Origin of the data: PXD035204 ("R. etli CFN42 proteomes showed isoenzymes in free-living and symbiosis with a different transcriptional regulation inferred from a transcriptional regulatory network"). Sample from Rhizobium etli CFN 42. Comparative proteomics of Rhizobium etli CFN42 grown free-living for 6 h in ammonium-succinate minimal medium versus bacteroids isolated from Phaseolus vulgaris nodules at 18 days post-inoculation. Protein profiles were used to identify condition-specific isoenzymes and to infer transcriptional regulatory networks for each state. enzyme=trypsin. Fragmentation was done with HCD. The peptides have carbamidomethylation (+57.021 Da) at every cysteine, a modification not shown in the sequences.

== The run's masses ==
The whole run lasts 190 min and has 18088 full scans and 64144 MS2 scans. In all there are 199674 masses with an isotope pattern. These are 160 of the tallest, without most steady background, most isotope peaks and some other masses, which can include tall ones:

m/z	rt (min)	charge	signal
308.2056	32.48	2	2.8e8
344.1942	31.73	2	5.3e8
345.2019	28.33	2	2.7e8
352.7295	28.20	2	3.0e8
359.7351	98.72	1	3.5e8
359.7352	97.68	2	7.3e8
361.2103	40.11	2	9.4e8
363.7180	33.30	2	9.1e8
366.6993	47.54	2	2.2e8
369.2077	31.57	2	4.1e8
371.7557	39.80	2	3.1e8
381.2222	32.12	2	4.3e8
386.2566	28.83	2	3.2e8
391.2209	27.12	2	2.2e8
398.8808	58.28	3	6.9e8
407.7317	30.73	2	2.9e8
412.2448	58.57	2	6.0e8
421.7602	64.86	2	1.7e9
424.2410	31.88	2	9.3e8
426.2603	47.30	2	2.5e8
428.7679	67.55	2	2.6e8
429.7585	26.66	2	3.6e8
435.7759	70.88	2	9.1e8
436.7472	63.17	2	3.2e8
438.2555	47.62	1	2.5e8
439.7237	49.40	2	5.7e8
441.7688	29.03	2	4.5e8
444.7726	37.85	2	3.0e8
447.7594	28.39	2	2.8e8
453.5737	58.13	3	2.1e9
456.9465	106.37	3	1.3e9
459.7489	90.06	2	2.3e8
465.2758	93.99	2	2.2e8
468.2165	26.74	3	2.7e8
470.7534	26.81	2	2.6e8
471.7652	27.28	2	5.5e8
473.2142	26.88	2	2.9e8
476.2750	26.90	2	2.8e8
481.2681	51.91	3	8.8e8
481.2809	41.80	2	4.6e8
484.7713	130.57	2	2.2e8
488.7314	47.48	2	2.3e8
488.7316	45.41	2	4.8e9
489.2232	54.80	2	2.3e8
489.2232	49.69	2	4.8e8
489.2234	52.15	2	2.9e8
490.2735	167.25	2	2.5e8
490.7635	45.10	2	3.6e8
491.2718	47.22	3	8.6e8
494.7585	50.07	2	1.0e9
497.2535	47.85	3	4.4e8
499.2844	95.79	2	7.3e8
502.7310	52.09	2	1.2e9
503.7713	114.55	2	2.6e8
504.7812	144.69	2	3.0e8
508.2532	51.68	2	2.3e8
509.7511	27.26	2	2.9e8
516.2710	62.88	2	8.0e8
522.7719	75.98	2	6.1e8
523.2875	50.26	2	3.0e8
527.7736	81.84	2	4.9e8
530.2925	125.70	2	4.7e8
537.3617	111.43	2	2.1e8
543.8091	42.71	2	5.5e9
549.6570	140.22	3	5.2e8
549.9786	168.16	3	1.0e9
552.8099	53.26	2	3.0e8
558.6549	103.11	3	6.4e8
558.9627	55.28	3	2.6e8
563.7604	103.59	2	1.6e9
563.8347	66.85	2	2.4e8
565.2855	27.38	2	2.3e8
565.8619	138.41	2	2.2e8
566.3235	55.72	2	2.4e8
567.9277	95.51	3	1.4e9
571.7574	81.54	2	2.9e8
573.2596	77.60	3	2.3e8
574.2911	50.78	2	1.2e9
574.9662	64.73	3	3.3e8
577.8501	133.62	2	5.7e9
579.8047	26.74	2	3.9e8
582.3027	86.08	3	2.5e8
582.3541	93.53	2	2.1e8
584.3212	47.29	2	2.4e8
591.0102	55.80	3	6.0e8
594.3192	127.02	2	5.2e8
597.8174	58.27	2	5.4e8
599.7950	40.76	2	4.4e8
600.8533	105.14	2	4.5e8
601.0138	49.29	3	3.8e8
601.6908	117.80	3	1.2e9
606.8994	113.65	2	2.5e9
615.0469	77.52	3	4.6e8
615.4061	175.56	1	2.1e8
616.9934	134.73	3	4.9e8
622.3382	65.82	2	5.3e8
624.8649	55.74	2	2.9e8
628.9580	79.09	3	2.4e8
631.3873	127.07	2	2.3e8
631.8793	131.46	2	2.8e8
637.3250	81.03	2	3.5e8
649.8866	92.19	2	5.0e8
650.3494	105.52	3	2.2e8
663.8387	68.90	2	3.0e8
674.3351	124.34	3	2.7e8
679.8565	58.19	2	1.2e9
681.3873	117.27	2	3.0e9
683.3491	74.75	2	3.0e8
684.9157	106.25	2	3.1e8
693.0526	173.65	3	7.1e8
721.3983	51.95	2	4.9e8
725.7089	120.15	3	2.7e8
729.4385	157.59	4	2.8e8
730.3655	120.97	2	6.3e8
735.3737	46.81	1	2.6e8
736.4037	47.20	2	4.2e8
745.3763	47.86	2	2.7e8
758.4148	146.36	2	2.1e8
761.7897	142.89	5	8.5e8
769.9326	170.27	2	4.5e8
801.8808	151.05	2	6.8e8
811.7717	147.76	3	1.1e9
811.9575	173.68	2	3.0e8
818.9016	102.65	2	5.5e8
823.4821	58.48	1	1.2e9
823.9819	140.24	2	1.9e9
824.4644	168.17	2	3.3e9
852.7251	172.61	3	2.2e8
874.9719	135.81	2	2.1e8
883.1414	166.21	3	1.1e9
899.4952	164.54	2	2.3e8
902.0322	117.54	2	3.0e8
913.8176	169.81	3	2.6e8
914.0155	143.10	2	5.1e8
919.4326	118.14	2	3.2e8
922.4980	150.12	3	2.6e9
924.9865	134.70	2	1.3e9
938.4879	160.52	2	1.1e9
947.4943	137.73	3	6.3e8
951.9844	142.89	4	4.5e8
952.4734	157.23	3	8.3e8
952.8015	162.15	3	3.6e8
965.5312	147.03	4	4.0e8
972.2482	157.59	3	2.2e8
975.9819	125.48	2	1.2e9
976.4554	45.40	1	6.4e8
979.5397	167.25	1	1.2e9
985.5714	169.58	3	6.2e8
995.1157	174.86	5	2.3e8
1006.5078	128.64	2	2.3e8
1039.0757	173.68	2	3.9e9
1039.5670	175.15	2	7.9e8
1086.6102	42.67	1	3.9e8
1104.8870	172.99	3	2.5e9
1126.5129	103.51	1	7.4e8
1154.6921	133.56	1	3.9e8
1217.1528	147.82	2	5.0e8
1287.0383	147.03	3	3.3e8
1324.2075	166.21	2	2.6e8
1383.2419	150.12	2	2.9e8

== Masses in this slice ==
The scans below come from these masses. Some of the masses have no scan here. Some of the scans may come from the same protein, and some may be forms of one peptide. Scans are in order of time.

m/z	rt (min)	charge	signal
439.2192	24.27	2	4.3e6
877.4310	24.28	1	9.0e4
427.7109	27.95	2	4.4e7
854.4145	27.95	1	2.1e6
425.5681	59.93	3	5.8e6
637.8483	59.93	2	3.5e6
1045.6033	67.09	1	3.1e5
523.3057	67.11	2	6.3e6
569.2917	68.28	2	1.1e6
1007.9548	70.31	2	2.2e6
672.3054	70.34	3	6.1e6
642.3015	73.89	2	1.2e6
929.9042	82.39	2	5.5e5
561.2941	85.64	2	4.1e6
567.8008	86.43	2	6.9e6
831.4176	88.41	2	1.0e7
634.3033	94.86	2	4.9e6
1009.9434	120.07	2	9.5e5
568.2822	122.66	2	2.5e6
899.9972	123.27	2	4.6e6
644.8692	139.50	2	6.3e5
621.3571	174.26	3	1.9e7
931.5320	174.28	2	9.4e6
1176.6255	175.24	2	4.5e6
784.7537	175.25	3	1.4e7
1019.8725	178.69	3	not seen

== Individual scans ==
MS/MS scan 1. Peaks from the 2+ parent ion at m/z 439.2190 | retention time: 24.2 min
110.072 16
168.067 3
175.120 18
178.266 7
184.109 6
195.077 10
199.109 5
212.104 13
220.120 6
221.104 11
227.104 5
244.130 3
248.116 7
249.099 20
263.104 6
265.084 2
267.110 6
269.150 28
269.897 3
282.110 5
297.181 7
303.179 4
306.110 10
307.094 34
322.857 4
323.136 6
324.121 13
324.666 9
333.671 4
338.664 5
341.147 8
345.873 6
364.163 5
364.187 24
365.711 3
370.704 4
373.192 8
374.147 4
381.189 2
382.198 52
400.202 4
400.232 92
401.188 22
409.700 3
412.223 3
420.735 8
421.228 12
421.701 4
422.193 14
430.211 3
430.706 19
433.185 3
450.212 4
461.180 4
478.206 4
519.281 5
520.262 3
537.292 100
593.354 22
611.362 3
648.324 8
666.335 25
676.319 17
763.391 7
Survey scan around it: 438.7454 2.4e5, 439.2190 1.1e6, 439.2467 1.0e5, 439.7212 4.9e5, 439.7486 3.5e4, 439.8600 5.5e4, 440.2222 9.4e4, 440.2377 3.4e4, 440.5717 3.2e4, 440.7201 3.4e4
Ranked matches:
- NPEHPQR | 99%
Peak identities:
ion	m/z
y1	175.120
y2	303.179
y3	400.232
y4	537.292
y4²⁺	269.150
y5	666.335
y5²⁺	333.671
y6	763.391
y6²⁺	382.198
b2	212.104
b3	341.147
b4	478.206
y4-H2O	519.281
y4-NH3	520.262
y5-H2O	648.324
y5-H2O²⁺	324.666
y6-H2O²⁺	373.192
b2-NH3	195.077
b3-H2O	323.136
b3-NH3	324.121
b4-NH3	461.180
a2	184.109
a4	450.212
precursor-H2O²⁺	430.211
precursor-NH3²⁺	430.706
int(PE-CO)	199.109
int(PE)	227.104
int(EH-H2O)	249.099
int(EH)	267.110
int(PEH)	364.163
imm H	110.072

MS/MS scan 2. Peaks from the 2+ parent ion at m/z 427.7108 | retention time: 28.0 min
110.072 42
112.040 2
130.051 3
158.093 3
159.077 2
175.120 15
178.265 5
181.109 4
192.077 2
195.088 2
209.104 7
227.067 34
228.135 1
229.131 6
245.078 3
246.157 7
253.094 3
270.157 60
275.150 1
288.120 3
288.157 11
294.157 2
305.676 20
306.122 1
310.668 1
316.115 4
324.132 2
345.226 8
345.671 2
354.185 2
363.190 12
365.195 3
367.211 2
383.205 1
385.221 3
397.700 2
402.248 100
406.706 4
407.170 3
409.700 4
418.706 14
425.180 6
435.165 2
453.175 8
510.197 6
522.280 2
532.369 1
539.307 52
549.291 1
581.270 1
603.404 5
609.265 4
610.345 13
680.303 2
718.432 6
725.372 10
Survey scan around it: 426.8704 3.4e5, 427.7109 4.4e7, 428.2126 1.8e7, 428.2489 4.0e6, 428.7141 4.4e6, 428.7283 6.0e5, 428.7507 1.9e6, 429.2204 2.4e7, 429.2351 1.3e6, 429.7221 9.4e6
Ranked matches:
- (ac)-SDAHGVAR | 99%
Peak identities:
ion	m/z
y1	175.120
y2	246.157
y3	345.226
y4	402.248
y5	539.307
y5²⁺	270.157
y6	610.345
y6²⁺	305.676
y7	725.372
y7²⁺	363.190
b1	130.051
b2	245.078
b3	316.115
b4	453.175
b5	510.197
b6	609.265
b7	680.303
y1-NH3	158.093
y2-NH3	229.131
y4-NH3	385.221
y5-NH3	522.280
y7-H2O²⁺	354.185
b2-H2O	227.067
b4-H2O	435.165
a3	288.120
a4	425.180
a6	581.270
precursor-H2O²⁺	418.706
int(AH-CO)	181.109
int(HG)	195.088
int(AH)	209.104
int(GVA)	228.135
int(HGV)	294.157
int(DAH)	324.132
int(AHGV)	365.195
imm H	110.072

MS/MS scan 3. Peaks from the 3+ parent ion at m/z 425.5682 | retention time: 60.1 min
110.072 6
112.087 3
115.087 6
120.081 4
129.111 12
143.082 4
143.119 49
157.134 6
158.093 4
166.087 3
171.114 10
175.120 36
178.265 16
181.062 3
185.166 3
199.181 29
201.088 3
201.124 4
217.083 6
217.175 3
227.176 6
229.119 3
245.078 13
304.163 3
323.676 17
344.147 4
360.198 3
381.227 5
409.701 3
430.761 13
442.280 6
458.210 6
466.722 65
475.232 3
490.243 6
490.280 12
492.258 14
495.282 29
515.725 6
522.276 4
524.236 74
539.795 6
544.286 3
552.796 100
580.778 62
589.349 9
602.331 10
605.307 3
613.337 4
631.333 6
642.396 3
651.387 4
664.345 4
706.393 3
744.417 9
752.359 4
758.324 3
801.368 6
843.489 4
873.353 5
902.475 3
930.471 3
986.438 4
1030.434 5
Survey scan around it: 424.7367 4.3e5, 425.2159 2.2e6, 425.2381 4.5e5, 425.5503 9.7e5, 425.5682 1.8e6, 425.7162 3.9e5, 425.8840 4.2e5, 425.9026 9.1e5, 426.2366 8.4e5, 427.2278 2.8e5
Ranked matches:
- AVDEVIRPGYR | 99%
Peak identities:
ion	m/z
y1	175.120
y4	492.258
y6²⁺	381.227
y7²⁺	430.761
y8²⁺	495.282
y9²⁺	552.796
y10²⁺	602.331
b2	171.114
y1-NH3	158.093
y4-NH3	475.232
y5-NH3	631.333
y6-NH3	744.417
y7-NH3	843.489
y9-NH3²⁺	544.286
a2	143.119
int(VDE)	344.147
imm R-NH3	112.087

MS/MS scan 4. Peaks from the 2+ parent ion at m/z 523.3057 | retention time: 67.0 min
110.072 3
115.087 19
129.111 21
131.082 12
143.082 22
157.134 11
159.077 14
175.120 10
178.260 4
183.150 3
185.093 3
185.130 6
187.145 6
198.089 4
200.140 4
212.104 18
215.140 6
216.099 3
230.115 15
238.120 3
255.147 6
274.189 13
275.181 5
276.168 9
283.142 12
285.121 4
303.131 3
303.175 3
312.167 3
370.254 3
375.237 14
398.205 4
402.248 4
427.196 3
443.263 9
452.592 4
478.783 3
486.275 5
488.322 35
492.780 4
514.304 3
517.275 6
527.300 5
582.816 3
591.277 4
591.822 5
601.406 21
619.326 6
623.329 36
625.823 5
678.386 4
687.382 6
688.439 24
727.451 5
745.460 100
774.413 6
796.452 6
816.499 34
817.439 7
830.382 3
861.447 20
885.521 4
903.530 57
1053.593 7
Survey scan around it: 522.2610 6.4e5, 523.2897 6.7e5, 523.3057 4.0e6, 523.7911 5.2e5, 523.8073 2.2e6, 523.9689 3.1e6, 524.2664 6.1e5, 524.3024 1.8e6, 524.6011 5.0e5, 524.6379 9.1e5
Ranked matches:
- AASAGSILVTR | 99%
Peak identities:
ion	m/z
y1	175.120
y2	276.168
y3	375.237
y4	488.322
y5	601.406
y6	688.439
y7	745.460
y8	816.499
y9	903.530
b2	143.082
b3	230.115
y7-H2O	727.451
y9-H2O	885.521
y9-H2O²⁺	443.263
y10-H2O²⁺	478.783
b3-H2O	212.104
b4-H2O	283.142
b6-H2O	427.196
a2	115.087
precursor-H2O²⁺	514.304
int(AS-CO)	131.082
int(AS)	159.077
int(SAG-H2O)	198.089
int(SAG)	216.099
int(SAGS)	303.131

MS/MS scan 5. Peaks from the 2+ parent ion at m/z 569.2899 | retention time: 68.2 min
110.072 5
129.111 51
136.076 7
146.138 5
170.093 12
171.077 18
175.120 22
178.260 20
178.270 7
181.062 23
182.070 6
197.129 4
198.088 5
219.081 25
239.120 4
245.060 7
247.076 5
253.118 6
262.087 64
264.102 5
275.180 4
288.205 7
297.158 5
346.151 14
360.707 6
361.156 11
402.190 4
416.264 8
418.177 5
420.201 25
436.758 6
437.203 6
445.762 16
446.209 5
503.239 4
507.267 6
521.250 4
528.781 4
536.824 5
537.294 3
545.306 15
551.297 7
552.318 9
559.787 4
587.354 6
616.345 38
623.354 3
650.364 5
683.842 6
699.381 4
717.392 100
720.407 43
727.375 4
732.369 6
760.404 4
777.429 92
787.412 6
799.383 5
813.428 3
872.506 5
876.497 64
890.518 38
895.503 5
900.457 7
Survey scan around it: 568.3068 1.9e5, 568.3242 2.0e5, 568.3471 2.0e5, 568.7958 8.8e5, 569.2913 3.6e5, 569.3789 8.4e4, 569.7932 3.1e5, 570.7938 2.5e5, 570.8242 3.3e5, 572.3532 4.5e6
Ranked matches:
- NM(ox)VGPAYTLR | 99%
Peak identities:
ion	m/z
y1	175.120
y2	288.205
y4	552.318
y5	623.354
y6	720.407
y6²⁺	360.707
y7	777.429
y8	876.497
b2	262.087
b3	361.156
b4	418.177
y7-NH3	760.404
b2-CH4SO	198.088
b2-NH3	245.060
b3-CH4SO	297.158
precursor-CH4SO²⁺	537.294
imm Y	136.076

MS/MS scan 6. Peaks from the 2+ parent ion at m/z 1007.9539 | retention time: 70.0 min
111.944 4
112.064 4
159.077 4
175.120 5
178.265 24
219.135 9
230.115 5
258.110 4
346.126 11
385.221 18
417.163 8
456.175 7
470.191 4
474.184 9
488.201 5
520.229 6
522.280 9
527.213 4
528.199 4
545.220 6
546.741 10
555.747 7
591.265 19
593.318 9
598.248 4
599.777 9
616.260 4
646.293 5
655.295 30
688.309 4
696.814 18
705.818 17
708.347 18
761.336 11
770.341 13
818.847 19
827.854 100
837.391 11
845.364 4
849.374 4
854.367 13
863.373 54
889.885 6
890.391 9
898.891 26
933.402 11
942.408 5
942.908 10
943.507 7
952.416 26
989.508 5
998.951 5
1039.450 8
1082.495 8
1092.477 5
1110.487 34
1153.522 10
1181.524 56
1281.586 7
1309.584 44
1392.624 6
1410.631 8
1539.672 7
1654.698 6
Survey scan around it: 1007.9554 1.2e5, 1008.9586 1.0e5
Ranked matches:
- RLDHADEDSAAQTEDAASL | 99%
Peak identities:
ion	m/z
y2	219.135
b3	385.221
b4	522.280
b5	593.318
b6	708.347
b7	837.391
b8	952.416
b9	1039.450
b9²⁺	520.229
b10	1110.487
b10²⁺	555.747
b11	1181.524
b11²⁺	591.265
b12	1309.584
b12²⁺	655.295
b13	1410.631
b13²⁺	705.818
b14	1539.672
b14²⁺	770.341
b15	1654.698
b15²⁺	827.854
b16²⁺	863.373
b17²⁺	898.891
b18²⁺	942.408
b10-H2O	1092.477
b10-H2O²⁺	546.741
b12-H2O²⁺	646.293
b13-H2O	1392.624
b13-H2O²⁺	696.814
b14-H2O²⁺	761.336
b15-H2O²⁺	818.847
b16-H2O²⁺	854.367
b17-H2O²⁺	889.885
b18-H2O²⁺	933.402
a10	1082.495
a11	1153.522
a12	1281.586
precursor-H2O²⁺	998.951
int(SA)	159.077
int(QT)	230.115
int(DAA)	258.110
int(TED)	346.126
int(TEDA)	417.163
int(QTED)	474.184
b17-H2O²⁺ M+1	890.391
b18²⁺ M+1	942.908

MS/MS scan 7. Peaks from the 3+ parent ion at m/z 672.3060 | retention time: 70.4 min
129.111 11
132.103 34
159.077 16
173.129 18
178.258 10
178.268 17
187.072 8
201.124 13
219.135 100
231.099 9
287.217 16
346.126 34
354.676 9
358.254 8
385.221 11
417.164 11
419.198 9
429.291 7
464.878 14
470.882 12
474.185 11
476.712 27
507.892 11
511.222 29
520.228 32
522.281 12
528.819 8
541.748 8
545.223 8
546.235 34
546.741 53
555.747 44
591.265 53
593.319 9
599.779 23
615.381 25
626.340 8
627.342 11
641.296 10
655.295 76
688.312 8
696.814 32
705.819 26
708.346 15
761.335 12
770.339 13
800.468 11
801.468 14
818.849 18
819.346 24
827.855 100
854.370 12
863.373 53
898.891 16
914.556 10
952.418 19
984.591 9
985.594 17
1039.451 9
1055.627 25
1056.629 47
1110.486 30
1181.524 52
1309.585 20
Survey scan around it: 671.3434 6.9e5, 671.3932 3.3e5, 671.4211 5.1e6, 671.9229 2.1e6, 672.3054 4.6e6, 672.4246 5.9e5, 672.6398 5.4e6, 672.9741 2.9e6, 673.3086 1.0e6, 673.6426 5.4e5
The same neutral mass as scan 6, in a different charge state and at about the same time. Recurring here: that scan's b12, b12²⁺, b13²⁺, b14²⁺, b15²⁺, b16²⁺, b17²⁺ and y2.
Ranked matches:
- RLDHADEDSAAQTEDAASL | 99%
Peak identities:
ion	m/z
y1	132.103
y2	219.135
b3	385.221
b4	522.281
b5	593.319
b6	708.346
b6²⁺	354.676
b7²⁺	419.198
b8	952.418
b8²⁺	476.712
b9	1039.451
b9²⁺	520.228
b10	1110.486
b10²⁺	555.747
b11	1181.524
b11²⁺	591.265
b12	1309.585
b12²⁺	655.295
b13²⁺	705.819
b14²⁺	770.339
b15²⁺	827.855
b16²⁺	863.373
b17²⁺	898.891
y2-H2O	201.124
y7-H2O	688.312
b9-H2O²⁺	511.222
b10-H2O²⁺	546.741
b13-H2O²⁺	696.814
b14-H2O²⁺	761.335
b15-H2O²⁺	818.849
b15-NH3²⁺	819.346
b16-H2O²⁺	854.370
int(SA)	159.077
int(AD)	187.072
int(TE)	231.099
int(TED)	346.126
int(TEDA)	417.164
int(QTED)	474.185

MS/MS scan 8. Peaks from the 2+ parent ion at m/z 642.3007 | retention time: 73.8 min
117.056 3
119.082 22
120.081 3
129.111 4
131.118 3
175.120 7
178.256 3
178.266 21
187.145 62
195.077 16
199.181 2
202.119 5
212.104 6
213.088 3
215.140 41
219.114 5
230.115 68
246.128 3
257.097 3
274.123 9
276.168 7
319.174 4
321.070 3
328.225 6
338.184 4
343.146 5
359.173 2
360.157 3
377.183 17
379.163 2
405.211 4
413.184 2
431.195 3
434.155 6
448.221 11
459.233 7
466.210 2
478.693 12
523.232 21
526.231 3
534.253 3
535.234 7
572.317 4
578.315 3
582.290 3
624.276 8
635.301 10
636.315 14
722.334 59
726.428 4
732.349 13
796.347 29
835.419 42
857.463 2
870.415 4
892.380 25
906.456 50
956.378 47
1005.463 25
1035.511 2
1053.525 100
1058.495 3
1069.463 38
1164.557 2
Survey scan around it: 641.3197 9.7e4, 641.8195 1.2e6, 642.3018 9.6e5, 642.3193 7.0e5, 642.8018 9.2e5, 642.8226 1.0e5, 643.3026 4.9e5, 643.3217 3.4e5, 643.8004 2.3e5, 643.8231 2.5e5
Ranked matches:
- TIICCIGM(ox)GSR | 99%
Peak identities:
ion	m/z
y1	175.120
y3	319.174
y4	466.210
y5	523.232
y6	636.315
y7	796.347
y8	956.378
y8²⁺	478.693
y9	1069.463
y9²⁺	535.234
b2	215.140
b3	328.225
y5-CH4SO	459.233
y6-CH4SO	572.317
y7-CH4SO	732.349
y8-CH4SO	892.380
y9-CH4SO	1005.463
y9-H2O²⁺	526.231
a2	187.145
int(ICC)	434.155
Likely also present: TQFAISTEETR (2+, m/z 641.82): b2 230.115, y2 276.168, b3 377.183, y3 405.211, b4 448.221, y4 534.253, y5 635.301, y6 722.334, y7 835.419, y8 906.456, y9 1053.525

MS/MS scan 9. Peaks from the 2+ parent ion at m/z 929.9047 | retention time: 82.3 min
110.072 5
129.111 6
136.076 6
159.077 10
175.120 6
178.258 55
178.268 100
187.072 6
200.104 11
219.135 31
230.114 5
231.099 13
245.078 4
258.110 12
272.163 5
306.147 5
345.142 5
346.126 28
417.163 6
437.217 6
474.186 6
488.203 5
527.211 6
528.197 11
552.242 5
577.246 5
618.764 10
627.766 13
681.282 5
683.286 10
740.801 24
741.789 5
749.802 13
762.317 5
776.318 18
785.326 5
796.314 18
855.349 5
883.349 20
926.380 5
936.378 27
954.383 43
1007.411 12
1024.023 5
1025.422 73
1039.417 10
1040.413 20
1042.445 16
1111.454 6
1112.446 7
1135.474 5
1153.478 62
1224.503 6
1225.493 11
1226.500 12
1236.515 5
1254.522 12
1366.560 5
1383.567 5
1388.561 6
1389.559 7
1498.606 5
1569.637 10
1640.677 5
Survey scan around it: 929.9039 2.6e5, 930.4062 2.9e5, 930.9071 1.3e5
Compared with scan 6, the neutral mass is about 156.10 Da lighter. The peaks in common include scan 6's y2. Shifted by that mass: that scan's b5 to 437.217 (b4 here), b6 to 552.242 (b5 here), b7 to 681.282 (b6 here), b8 to 796.314 (b7 here), b9 to 883.349 (b8 here).
Ranked matches:
- LDHADEDSAAQTEDAASL | 99%
Peak identities:
ion	m/z
y2	219.135
b4	437.217
b5	552.242
b6	681.282
b7	796.314
b8	883.349
b9	954.383
b10	1025.422
b11	1153.478
b11²⁺	577.246
b12	1254.522
b12²⁺	627.766
b13	1383.567
b14	1498.606
b14²⁺	749.802
b15	1569.637
b15²⁺	785.326
b16	1640.677
y3-H2O	272.163
b9-H2O	936.378
b10-H2O	1007.411
b11-H2O	1135.474
b12-H2O	1236.515
b12-H2O²⁺	618.764
b13-NH3	1366.560
b13-H2O²⁺	683.286
b14-H2O²⁺	740.801
b15-H2O²⁺	776.318
b17-H2O²⁺	855.349
int(SA)	159.077
int(AD)	187.072
int(AQ)	200.104
int(QT)	230.114
int(TE)	231.099
int(DE)	245.078
int(DAA)	258.110
int(DSAA)	345.142
int(TED)	346.126
int(TEDA)	417.163
int(QTED)	474.186
imm H	110.072

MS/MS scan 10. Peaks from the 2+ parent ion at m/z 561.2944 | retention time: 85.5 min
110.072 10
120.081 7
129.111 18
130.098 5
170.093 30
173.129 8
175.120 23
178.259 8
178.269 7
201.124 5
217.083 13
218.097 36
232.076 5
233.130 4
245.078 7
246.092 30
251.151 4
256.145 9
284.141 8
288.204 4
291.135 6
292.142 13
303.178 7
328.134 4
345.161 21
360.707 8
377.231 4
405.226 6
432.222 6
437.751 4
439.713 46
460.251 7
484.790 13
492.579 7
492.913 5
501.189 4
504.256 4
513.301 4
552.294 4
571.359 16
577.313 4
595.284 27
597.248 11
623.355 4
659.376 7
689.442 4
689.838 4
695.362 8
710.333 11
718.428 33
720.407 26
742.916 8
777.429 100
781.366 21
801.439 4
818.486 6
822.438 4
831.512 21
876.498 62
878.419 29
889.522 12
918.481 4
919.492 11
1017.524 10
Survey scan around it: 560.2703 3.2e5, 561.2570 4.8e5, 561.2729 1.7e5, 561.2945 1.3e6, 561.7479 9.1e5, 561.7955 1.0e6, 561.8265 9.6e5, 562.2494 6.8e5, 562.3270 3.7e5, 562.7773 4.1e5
Relative to scan 5, the neutral mass is about 15.99 Da lighter. The peaks in common include scan 5's y1, y2, y5, y6, y6²⁺, y7 and y8. Moved by the same mass: scan 5's b2 to 246.092, b3 to 345.161.
Ranked matches:
- NMVGPAYTLR | 99%
Peak identities:
ion	m/z
y1	175.120
y2	288.204
y5	623.355
y6	720.407
y6²⁺	360.707
y7	777.429
y8	876.498
b2	246.092
b3	345.161
y5-H2O²⁺	303.178
b3-NH3	328.134
a2	218.097
precursor-H2O²⁺	552.294
Likely also present: DEPWYEQR (2+, m/z 561.75): b2 245.078, y3 432.222, y4 595.284, y5 781.366, y6 878.419

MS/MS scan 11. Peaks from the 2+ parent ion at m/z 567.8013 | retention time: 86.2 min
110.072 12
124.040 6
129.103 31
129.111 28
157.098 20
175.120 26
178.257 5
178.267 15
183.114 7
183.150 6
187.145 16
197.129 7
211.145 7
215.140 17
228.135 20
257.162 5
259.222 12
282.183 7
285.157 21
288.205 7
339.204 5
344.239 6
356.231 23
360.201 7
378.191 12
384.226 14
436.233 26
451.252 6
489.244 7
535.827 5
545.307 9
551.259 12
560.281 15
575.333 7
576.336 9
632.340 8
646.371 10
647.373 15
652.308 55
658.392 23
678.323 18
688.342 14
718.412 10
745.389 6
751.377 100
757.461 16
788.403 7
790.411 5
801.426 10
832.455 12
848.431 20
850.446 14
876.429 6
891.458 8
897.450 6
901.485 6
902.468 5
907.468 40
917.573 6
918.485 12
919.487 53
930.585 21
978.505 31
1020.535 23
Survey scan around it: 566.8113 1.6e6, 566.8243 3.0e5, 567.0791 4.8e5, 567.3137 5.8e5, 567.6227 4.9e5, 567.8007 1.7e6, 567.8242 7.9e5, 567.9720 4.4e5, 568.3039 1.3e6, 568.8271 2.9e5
Ranked matches:
- GVAGVVTDGGFR | 99%
Peak identities:
ion	m/z
y1	175.120
y4	436.233
y5	551.259
y6	652.308
y7	751.377
y8	850.446
y9	907.468
y10	978.505
b2	157.098
b3	228.135
b4	285.157
b5	384.226
a2	129.103
a4	257.162
a5	356.231

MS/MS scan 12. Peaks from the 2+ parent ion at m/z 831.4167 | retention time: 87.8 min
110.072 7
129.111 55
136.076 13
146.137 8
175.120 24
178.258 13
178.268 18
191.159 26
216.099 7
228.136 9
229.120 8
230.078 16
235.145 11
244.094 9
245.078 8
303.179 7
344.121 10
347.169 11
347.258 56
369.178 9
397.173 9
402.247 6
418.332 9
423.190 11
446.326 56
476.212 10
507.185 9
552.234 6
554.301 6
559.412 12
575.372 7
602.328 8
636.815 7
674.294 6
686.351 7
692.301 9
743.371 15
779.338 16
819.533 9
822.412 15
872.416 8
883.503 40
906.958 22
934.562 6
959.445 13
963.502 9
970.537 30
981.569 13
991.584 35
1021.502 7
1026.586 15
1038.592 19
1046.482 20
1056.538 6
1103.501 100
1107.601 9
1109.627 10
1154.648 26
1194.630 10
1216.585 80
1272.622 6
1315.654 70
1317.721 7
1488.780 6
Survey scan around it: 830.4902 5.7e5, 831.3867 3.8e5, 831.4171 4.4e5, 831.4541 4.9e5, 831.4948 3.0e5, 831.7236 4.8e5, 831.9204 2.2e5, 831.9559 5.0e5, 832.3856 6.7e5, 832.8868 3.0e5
Ranked matches:
- (pyro)-QADVASHSPAIAVEQR | 98%
Peak identities:
ion	m/z
y1	175.120
y2	303.179
y5	602.328
y8	883.503
y9	970.537
y10	1107.601
y10²⁺	554.301
y11	1194.630
b4	397.173
b7	692.301
b8	779.338
b7-H2O	674.294
a4	369.178
precursor-H2O²⁺	822.412
imm H	110.072

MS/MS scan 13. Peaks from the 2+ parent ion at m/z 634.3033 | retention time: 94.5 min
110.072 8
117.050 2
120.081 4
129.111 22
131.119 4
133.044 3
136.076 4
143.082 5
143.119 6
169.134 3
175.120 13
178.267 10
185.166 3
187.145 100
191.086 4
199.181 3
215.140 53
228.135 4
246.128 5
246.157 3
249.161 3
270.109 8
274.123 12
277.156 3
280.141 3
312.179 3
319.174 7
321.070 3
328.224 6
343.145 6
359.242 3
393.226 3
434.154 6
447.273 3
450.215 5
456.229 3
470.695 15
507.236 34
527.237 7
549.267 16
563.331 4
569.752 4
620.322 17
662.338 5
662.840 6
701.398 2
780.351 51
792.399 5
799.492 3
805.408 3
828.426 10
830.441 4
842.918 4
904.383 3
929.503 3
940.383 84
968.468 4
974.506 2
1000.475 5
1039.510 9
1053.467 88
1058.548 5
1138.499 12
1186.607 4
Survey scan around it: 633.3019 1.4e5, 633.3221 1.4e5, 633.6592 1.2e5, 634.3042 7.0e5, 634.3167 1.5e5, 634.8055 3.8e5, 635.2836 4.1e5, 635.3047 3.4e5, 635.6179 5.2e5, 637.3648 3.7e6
Against scan 8, the neutral mass is about 15.99 Da lighter. Recurring here: scan 8's b2, b3, y1 and y3. Shifted by that mass: scan 8's y4 to 450.215, y5 to 507.236, y6 to 620.322, y7 to 780.351, y8 to 940.383.
Ranked matches:
- TIICCIGMGSR | 99%
Peak identities:
ion	m/z
y1	175.120
y3	319.174
y4	450.215
y5	507.236
y6	620.322
y7	780.351
y8	940.383
y8²⁺	470.695
y9	1053.467
y9²⁺	527.237
b2	215.140
b3	328.224
a2	187.145
int(IC-CO)	246.128
int(IC)	274.123
int(CC)	321.070
int(ICC)	434.154
imm C(cam)	133.044

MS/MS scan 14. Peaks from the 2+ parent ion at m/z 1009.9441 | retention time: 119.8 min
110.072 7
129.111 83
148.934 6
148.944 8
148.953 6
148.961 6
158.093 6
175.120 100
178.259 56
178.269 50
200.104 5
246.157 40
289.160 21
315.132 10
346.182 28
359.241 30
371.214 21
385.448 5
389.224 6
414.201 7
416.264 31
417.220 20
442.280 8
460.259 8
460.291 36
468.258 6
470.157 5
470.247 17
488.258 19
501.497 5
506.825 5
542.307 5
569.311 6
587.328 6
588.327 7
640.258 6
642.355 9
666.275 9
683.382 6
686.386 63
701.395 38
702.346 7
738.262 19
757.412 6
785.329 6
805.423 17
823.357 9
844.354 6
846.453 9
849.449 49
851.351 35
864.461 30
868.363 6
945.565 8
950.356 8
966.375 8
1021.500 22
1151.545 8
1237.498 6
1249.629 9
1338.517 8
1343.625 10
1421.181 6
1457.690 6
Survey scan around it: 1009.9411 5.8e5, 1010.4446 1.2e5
Ranked matches: unknown

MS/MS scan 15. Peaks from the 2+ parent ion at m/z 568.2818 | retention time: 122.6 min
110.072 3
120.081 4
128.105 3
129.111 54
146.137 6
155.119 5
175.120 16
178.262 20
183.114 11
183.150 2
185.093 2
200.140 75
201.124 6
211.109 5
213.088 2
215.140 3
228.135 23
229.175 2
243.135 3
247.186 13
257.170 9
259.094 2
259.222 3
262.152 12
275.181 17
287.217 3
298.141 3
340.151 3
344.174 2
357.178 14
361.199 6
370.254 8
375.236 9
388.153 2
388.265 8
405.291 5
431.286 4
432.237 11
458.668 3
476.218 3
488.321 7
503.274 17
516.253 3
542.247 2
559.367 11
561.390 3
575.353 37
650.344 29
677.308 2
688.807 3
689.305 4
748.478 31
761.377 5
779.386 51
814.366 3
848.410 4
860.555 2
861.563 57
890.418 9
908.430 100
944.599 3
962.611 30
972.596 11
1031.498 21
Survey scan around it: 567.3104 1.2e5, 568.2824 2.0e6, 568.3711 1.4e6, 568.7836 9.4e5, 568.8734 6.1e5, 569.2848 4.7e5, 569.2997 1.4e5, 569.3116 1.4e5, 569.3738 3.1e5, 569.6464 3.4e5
Ranked matches:
- NLEEFAAWR | 99%
Peak identities:
ion	m/z
y1	175.120
y2	361.199
y3	432.237
y4	503.274
y5	650.344
y6	779.386
y7	908.430
b2	228.135
b3	357.178
y2-NH3	344.174
y6-H2O	761.377
y7-H2O	890.418
b2-NH3	211.109
b3-NH3	340.151
a2	200.140
int(LE-CO)	215.140
int(LE)	243.135
int(EE)	259.094
imm F	120.081

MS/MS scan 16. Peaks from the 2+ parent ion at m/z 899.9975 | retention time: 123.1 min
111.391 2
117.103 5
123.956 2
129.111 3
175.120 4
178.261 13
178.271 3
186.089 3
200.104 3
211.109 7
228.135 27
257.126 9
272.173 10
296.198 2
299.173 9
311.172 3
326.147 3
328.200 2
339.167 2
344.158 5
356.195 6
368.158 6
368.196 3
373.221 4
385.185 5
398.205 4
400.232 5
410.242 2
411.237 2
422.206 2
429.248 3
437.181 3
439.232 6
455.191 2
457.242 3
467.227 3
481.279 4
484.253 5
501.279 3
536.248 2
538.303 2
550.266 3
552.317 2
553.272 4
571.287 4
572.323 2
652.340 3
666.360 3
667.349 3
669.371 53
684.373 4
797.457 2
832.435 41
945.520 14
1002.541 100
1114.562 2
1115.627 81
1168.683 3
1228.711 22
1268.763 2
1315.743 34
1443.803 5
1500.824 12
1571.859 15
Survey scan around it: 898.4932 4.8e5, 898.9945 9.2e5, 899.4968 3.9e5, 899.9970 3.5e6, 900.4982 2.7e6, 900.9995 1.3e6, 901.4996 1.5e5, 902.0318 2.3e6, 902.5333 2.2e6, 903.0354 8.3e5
Ranked matches:
- VQAGQSIIGLYPATQPR | 99%
Peak identities:
ion	m/z
y1	175.120
y2	272.173
y3	400.232
y4	501.279
y5	572.323
y6	669.371
y7	832.435
y8	945.520
y9	1002.541
y10	1115.627
y11	1228.711
y12	1315.743
y13	1443.803
y14	1500.824
y15	1571.859
b2	228.135
b3	299.173
b4	356.195
b5	484.253
b6	571.287
b7	684.373
b8	797.457
y6-NH3	652.340
b2-NH3	211.109
b4-NH3	339.167
b5-NH3	467.227
b6-H2O	553.272
b7-H2O	666.360
b7-NH3	667.349
a4	328.200
int(GQ)	186.089
int(QA)	200.104
int(QAG)	257.126
int(AGQS)	344.158
int(QAGQ)	385.185
int(PATQ)	398.205

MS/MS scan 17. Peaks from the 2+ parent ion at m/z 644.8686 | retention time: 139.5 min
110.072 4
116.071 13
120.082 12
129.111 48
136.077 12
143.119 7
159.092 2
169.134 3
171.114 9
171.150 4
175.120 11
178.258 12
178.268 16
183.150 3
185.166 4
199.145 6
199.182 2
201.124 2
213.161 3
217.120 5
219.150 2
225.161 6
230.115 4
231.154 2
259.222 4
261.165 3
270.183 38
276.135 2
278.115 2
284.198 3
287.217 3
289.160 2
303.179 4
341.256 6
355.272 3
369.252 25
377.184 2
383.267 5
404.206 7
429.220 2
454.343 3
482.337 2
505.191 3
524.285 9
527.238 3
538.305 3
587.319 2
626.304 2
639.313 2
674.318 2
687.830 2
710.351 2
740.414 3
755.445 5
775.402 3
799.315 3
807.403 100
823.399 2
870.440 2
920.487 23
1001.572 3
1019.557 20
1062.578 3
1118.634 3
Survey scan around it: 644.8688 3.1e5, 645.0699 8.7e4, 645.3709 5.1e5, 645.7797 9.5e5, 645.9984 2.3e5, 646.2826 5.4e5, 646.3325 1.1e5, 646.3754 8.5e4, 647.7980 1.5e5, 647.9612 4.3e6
Ranked matches:
- GIVVIPADFTTR | 99%
Peak identities:
ion	m/z
y1	175.120
y4	524.285
y5	639.313
y6	710.351
y7	807.403
y7²⁺	404.206
y8	920.487
y9	1019.557
y10	1118.634
b2	171.114
b3	270.183
b4	369.252
b5	482.337
a2	143.119
a4	341.256
a5	454.343
int(VV-CO)	171.150
int(IV-CO)	185.166
int(VV)	199.145
int(IV)	213.161
imm F	120.082

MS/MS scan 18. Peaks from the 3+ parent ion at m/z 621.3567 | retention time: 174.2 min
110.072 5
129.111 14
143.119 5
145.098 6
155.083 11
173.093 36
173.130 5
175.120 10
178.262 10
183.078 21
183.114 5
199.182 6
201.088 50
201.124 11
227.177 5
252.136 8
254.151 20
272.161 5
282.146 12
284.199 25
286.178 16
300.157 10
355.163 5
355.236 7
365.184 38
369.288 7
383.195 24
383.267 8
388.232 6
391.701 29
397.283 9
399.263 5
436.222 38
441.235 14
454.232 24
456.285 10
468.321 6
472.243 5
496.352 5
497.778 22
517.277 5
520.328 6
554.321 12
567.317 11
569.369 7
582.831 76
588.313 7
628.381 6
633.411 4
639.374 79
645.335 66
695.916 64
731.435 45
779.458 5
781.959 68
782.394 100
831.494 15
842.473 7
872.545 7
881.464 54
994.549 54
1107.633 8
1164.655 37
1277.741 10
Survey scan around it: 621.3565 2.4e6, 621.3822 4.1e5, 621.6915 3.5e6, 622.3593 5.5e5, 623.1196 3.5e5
Ranked matches:
- EAVTALLGILVHGAENVR | 99%
Peak identities:
ion	m/z
y1	175.120
y3	388.232
y4	517.277
y5	588.313
y6	645.335
y7	782.394
y7²⁺	391.701
y8	881.464
y8²⁺	441.235
y9	994.549
y9²⁺	497.778
y10	1107.633
y10²⁺	554.321
y11	1164.655
y11²⁺	582.831
y12	1277.741
y12²⁺	639.374
y13²⁺	695.916
y14²⁺	731.435
y15²⁺	781.959
y16²⁺	831.494
b2	201.088
b3	300.157
b5	472.243
b2-H2O	183.078
b3-H2O	282.146
b4-H2O	383.195
b5-H2O	454.232
b6-H2O	567.317
a2	173.093
a3	272.161
int(VT-CO)	173.130
int(VT-H2O)	183.114
int(LL-CO)	199.182
int(VT)	201.124
int(LL)	227.177
int(LLG)	284.199
int(TAL)	286.178
int(ALLG)	355.236
int(GILV)	383.267
int(LLGI)	397.283
int(TALL)	399.263
imm H	110.072

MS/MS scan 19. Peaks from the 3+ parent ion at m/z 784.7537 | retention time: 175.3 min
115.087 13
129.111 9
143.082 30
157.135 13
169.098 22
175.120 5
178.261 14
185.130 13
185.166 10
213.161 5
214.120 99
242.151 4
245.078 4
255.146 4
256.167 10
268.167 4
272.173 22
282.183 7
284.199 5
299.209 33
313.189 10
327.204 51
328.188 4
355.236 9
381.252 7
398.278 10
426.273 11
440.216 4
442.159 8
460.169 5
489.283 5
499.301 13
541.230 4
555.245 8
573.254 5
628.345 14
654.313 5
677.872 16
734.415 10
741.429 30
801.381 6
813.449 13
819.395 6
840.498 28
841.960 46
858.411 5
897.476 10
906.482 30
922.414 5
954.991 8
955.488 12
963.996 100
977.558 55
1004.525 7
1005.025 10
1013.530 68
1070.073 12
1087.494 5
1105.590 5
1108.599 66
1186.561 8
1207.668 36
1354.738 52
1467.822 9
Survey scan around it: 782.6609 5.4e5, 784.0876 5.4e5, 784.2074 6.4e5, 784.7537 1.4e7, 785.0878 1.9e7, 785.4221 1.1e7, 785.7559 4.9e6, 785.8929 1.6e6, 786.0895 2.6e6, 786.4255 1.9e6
Ranked matches:
- AAALVDEGGTIFVMHVIENIPR | 99%
Peak identities:
ion	m/z
y1	175.120
y2	272.173
y4	499.301
y5	628.345
y6	741.429
y7	840.498
y8	977.558
y8²⁺	489.283
y9	1108.599
y10	1207.668
y11	1354.738
y11²⁺	677.872
y12	1467.822
y12²⁺	734.415
y14²⁺	813.449
y15²⁺	841.960
y16²⁺	906.482
y17²⁺	963.996
y18²⁺	1013.530
y19²⁺	1070.073
y20²⁺	1105.590
b2	143.082
b3	214.120
b4	327.204
b5	426.273
y2-NH3	255.146
y16-H2O²⁺	897.476
y17-H2O²⁺	954.991
y17-NH3²⁺	955.488
y18-H2O²⁺	1004.525
y18-NH3²⁺	1005.025
a2	115.087
a4	299.209
a5	398.278
int(AL-CO)	157.135
int(AL)	185.130
int(LV-CO)	185.166
int(LV)	213.161
int(DE)	245.078
int(AAL)	256.167
int(ALV)	284.199
int(LVD)	328.188
int(AALV)	355.236

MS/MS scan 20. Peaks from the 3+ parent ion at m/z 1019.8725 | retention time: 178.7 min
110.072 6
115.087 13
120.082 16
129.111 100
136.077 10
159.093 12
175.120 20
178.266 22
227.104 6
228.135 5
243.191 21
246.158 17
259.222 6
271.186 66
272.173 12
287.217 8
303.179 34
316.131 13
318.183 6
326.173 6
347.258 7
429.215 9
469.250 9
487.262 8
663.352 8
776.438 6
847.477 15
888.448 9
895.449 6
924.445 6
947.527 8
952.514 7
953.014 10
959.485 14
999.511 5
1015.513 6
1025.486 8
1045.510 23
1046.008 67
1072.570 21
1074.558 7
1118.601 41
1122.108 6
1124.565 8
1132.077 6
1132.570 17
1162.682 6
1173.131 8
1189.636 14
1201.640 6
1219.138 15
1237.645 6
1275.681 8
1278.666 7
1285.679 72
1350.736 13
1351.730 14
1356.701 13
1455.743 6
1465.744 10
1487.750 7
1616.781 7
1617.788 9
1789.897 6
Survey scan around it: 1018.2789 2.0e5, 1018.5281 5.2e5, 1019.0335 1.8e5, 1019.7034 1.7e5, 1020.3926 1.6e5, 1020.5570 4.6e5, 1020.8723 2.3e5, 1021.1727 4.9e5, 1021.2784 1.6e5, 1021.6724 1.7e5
Ranked matches: none found

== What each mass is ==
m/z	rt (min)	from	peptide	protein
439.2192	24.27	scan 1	NPEHPQR	Hypothetical conserved protein (Q2K191)
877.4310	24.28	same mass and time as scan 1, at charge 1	NPEHPQR	Hypothetical conserved protein (Q2K191)
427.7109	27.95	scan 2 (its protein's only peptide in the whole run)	(ac)-SDAHGVAR	RHE_CH03546 (or a close relative) (rests on one peptide)
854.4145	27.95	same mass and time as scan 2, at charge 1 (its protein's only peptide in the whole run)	(ac)-SDAHGVAR	RHE_CH03546 (or a close relative) (rests on one peptide)
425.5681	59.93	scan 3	AVDEVIRPGYR	Hypothetical conserved protein (Q2KDG2)
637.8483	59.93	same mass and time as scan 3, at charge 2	AVDEVIRPGYR	Hypothetical conserved protein (Q2KDG2)
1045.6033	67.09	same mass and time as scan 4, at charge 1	AASAGSILVTR	Hypothetical conserved protein (Q2K191)
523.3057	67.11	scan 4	AASAGSILVTR	Hypothetical conserved protein (Q2K191)
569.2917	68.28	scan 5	NM(ox)VGPAYTLR	Hypothetical conserved protein (Q2K191)
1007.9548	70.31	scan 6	RLDHADEDSAAQTEDAASL	Universal stress protein (Q2K219)
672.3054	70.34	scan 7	RLDHADEDSAAQTEDAASL	Universal stress protein (Q2K219)
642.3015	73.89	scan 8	TIICCIGM(ox)GSR	Universal stress protein (Q2K219)
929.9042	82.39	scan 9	LDHADEDSAAQTEDAASL	Universal stress protein (Q2K219)
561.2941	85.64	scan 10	NMVGPAYTLR	Hypothetical conserved protein (Q2K191)
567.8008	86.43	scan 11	GVAGVVTDGGFR	Hypothetical conserved protein (Q2K191)
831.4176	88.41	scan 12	(pyro)-QADVASHSPAIAVEQR	Probable ABC transporter, permease protein (Q2K570)
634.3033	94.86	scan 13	TIICCIGMGSR	Universal stress protein (Q2K219)
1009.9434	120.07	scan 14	unlabelled	-
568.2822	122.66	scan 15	NLEEFAAWR	Hypothetical conserved protein (Q2K191)
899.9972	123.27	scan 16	VQAGQSIIGLYPATQPR	Hypothetical conserved protein (Q2K191)
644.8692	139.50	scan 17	GIVVIPADFTTR	Probable ABC transporter, permease protein (Q2K570)
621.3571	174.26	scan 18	EAVTALLGILVHGAENVR	Hypothetical conserved protein (Q2KDG2)
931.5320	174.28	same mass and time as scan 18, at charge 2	EAVTALLGILVHGAENVR	Hypothetical conserved protein (Q2KDG2)
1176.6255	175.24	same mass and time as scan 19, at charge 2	AAALVDEGGTIFVMHVIENIPR	Universal stress protein (Q2K219)
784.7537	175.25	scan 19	AAALVDEGGTIFVMHVIENIPR	Universal stress protein (Q2K219)
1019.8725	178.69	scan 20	unlabelled	-

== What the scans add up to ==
- Scans 1, 4, 5, 10, 11, 15 and 16: 6 peptides of Hypothetical conserved protein (RHE_PC00045, Q2K191). These scans cover residues 46-55, 71-77, 99-109, 114-125 and 209-234 of its 239 residues.
- Scans 3 and 18: 2 peptides of Hypothetical conserved protein (RHE_CH00302, Q2KDG2). These scans cover residues 42-52 and 222-239 of its 366 residues.
- Scans 6, 7, 8, 9, 13 and 19: 4 peptides of Universal stress protein (RHE_PB00096, Q2K219). These scans cover residues 39-49, 59-80 and 172-190 of its 190 residues.
- Scans 12 and 17: 2 peptides of Probable ABC transporter, permease protein (RHE_CH03252, Q2K570). These scans cover residues 102-113 and 153-168 of its 375 residues.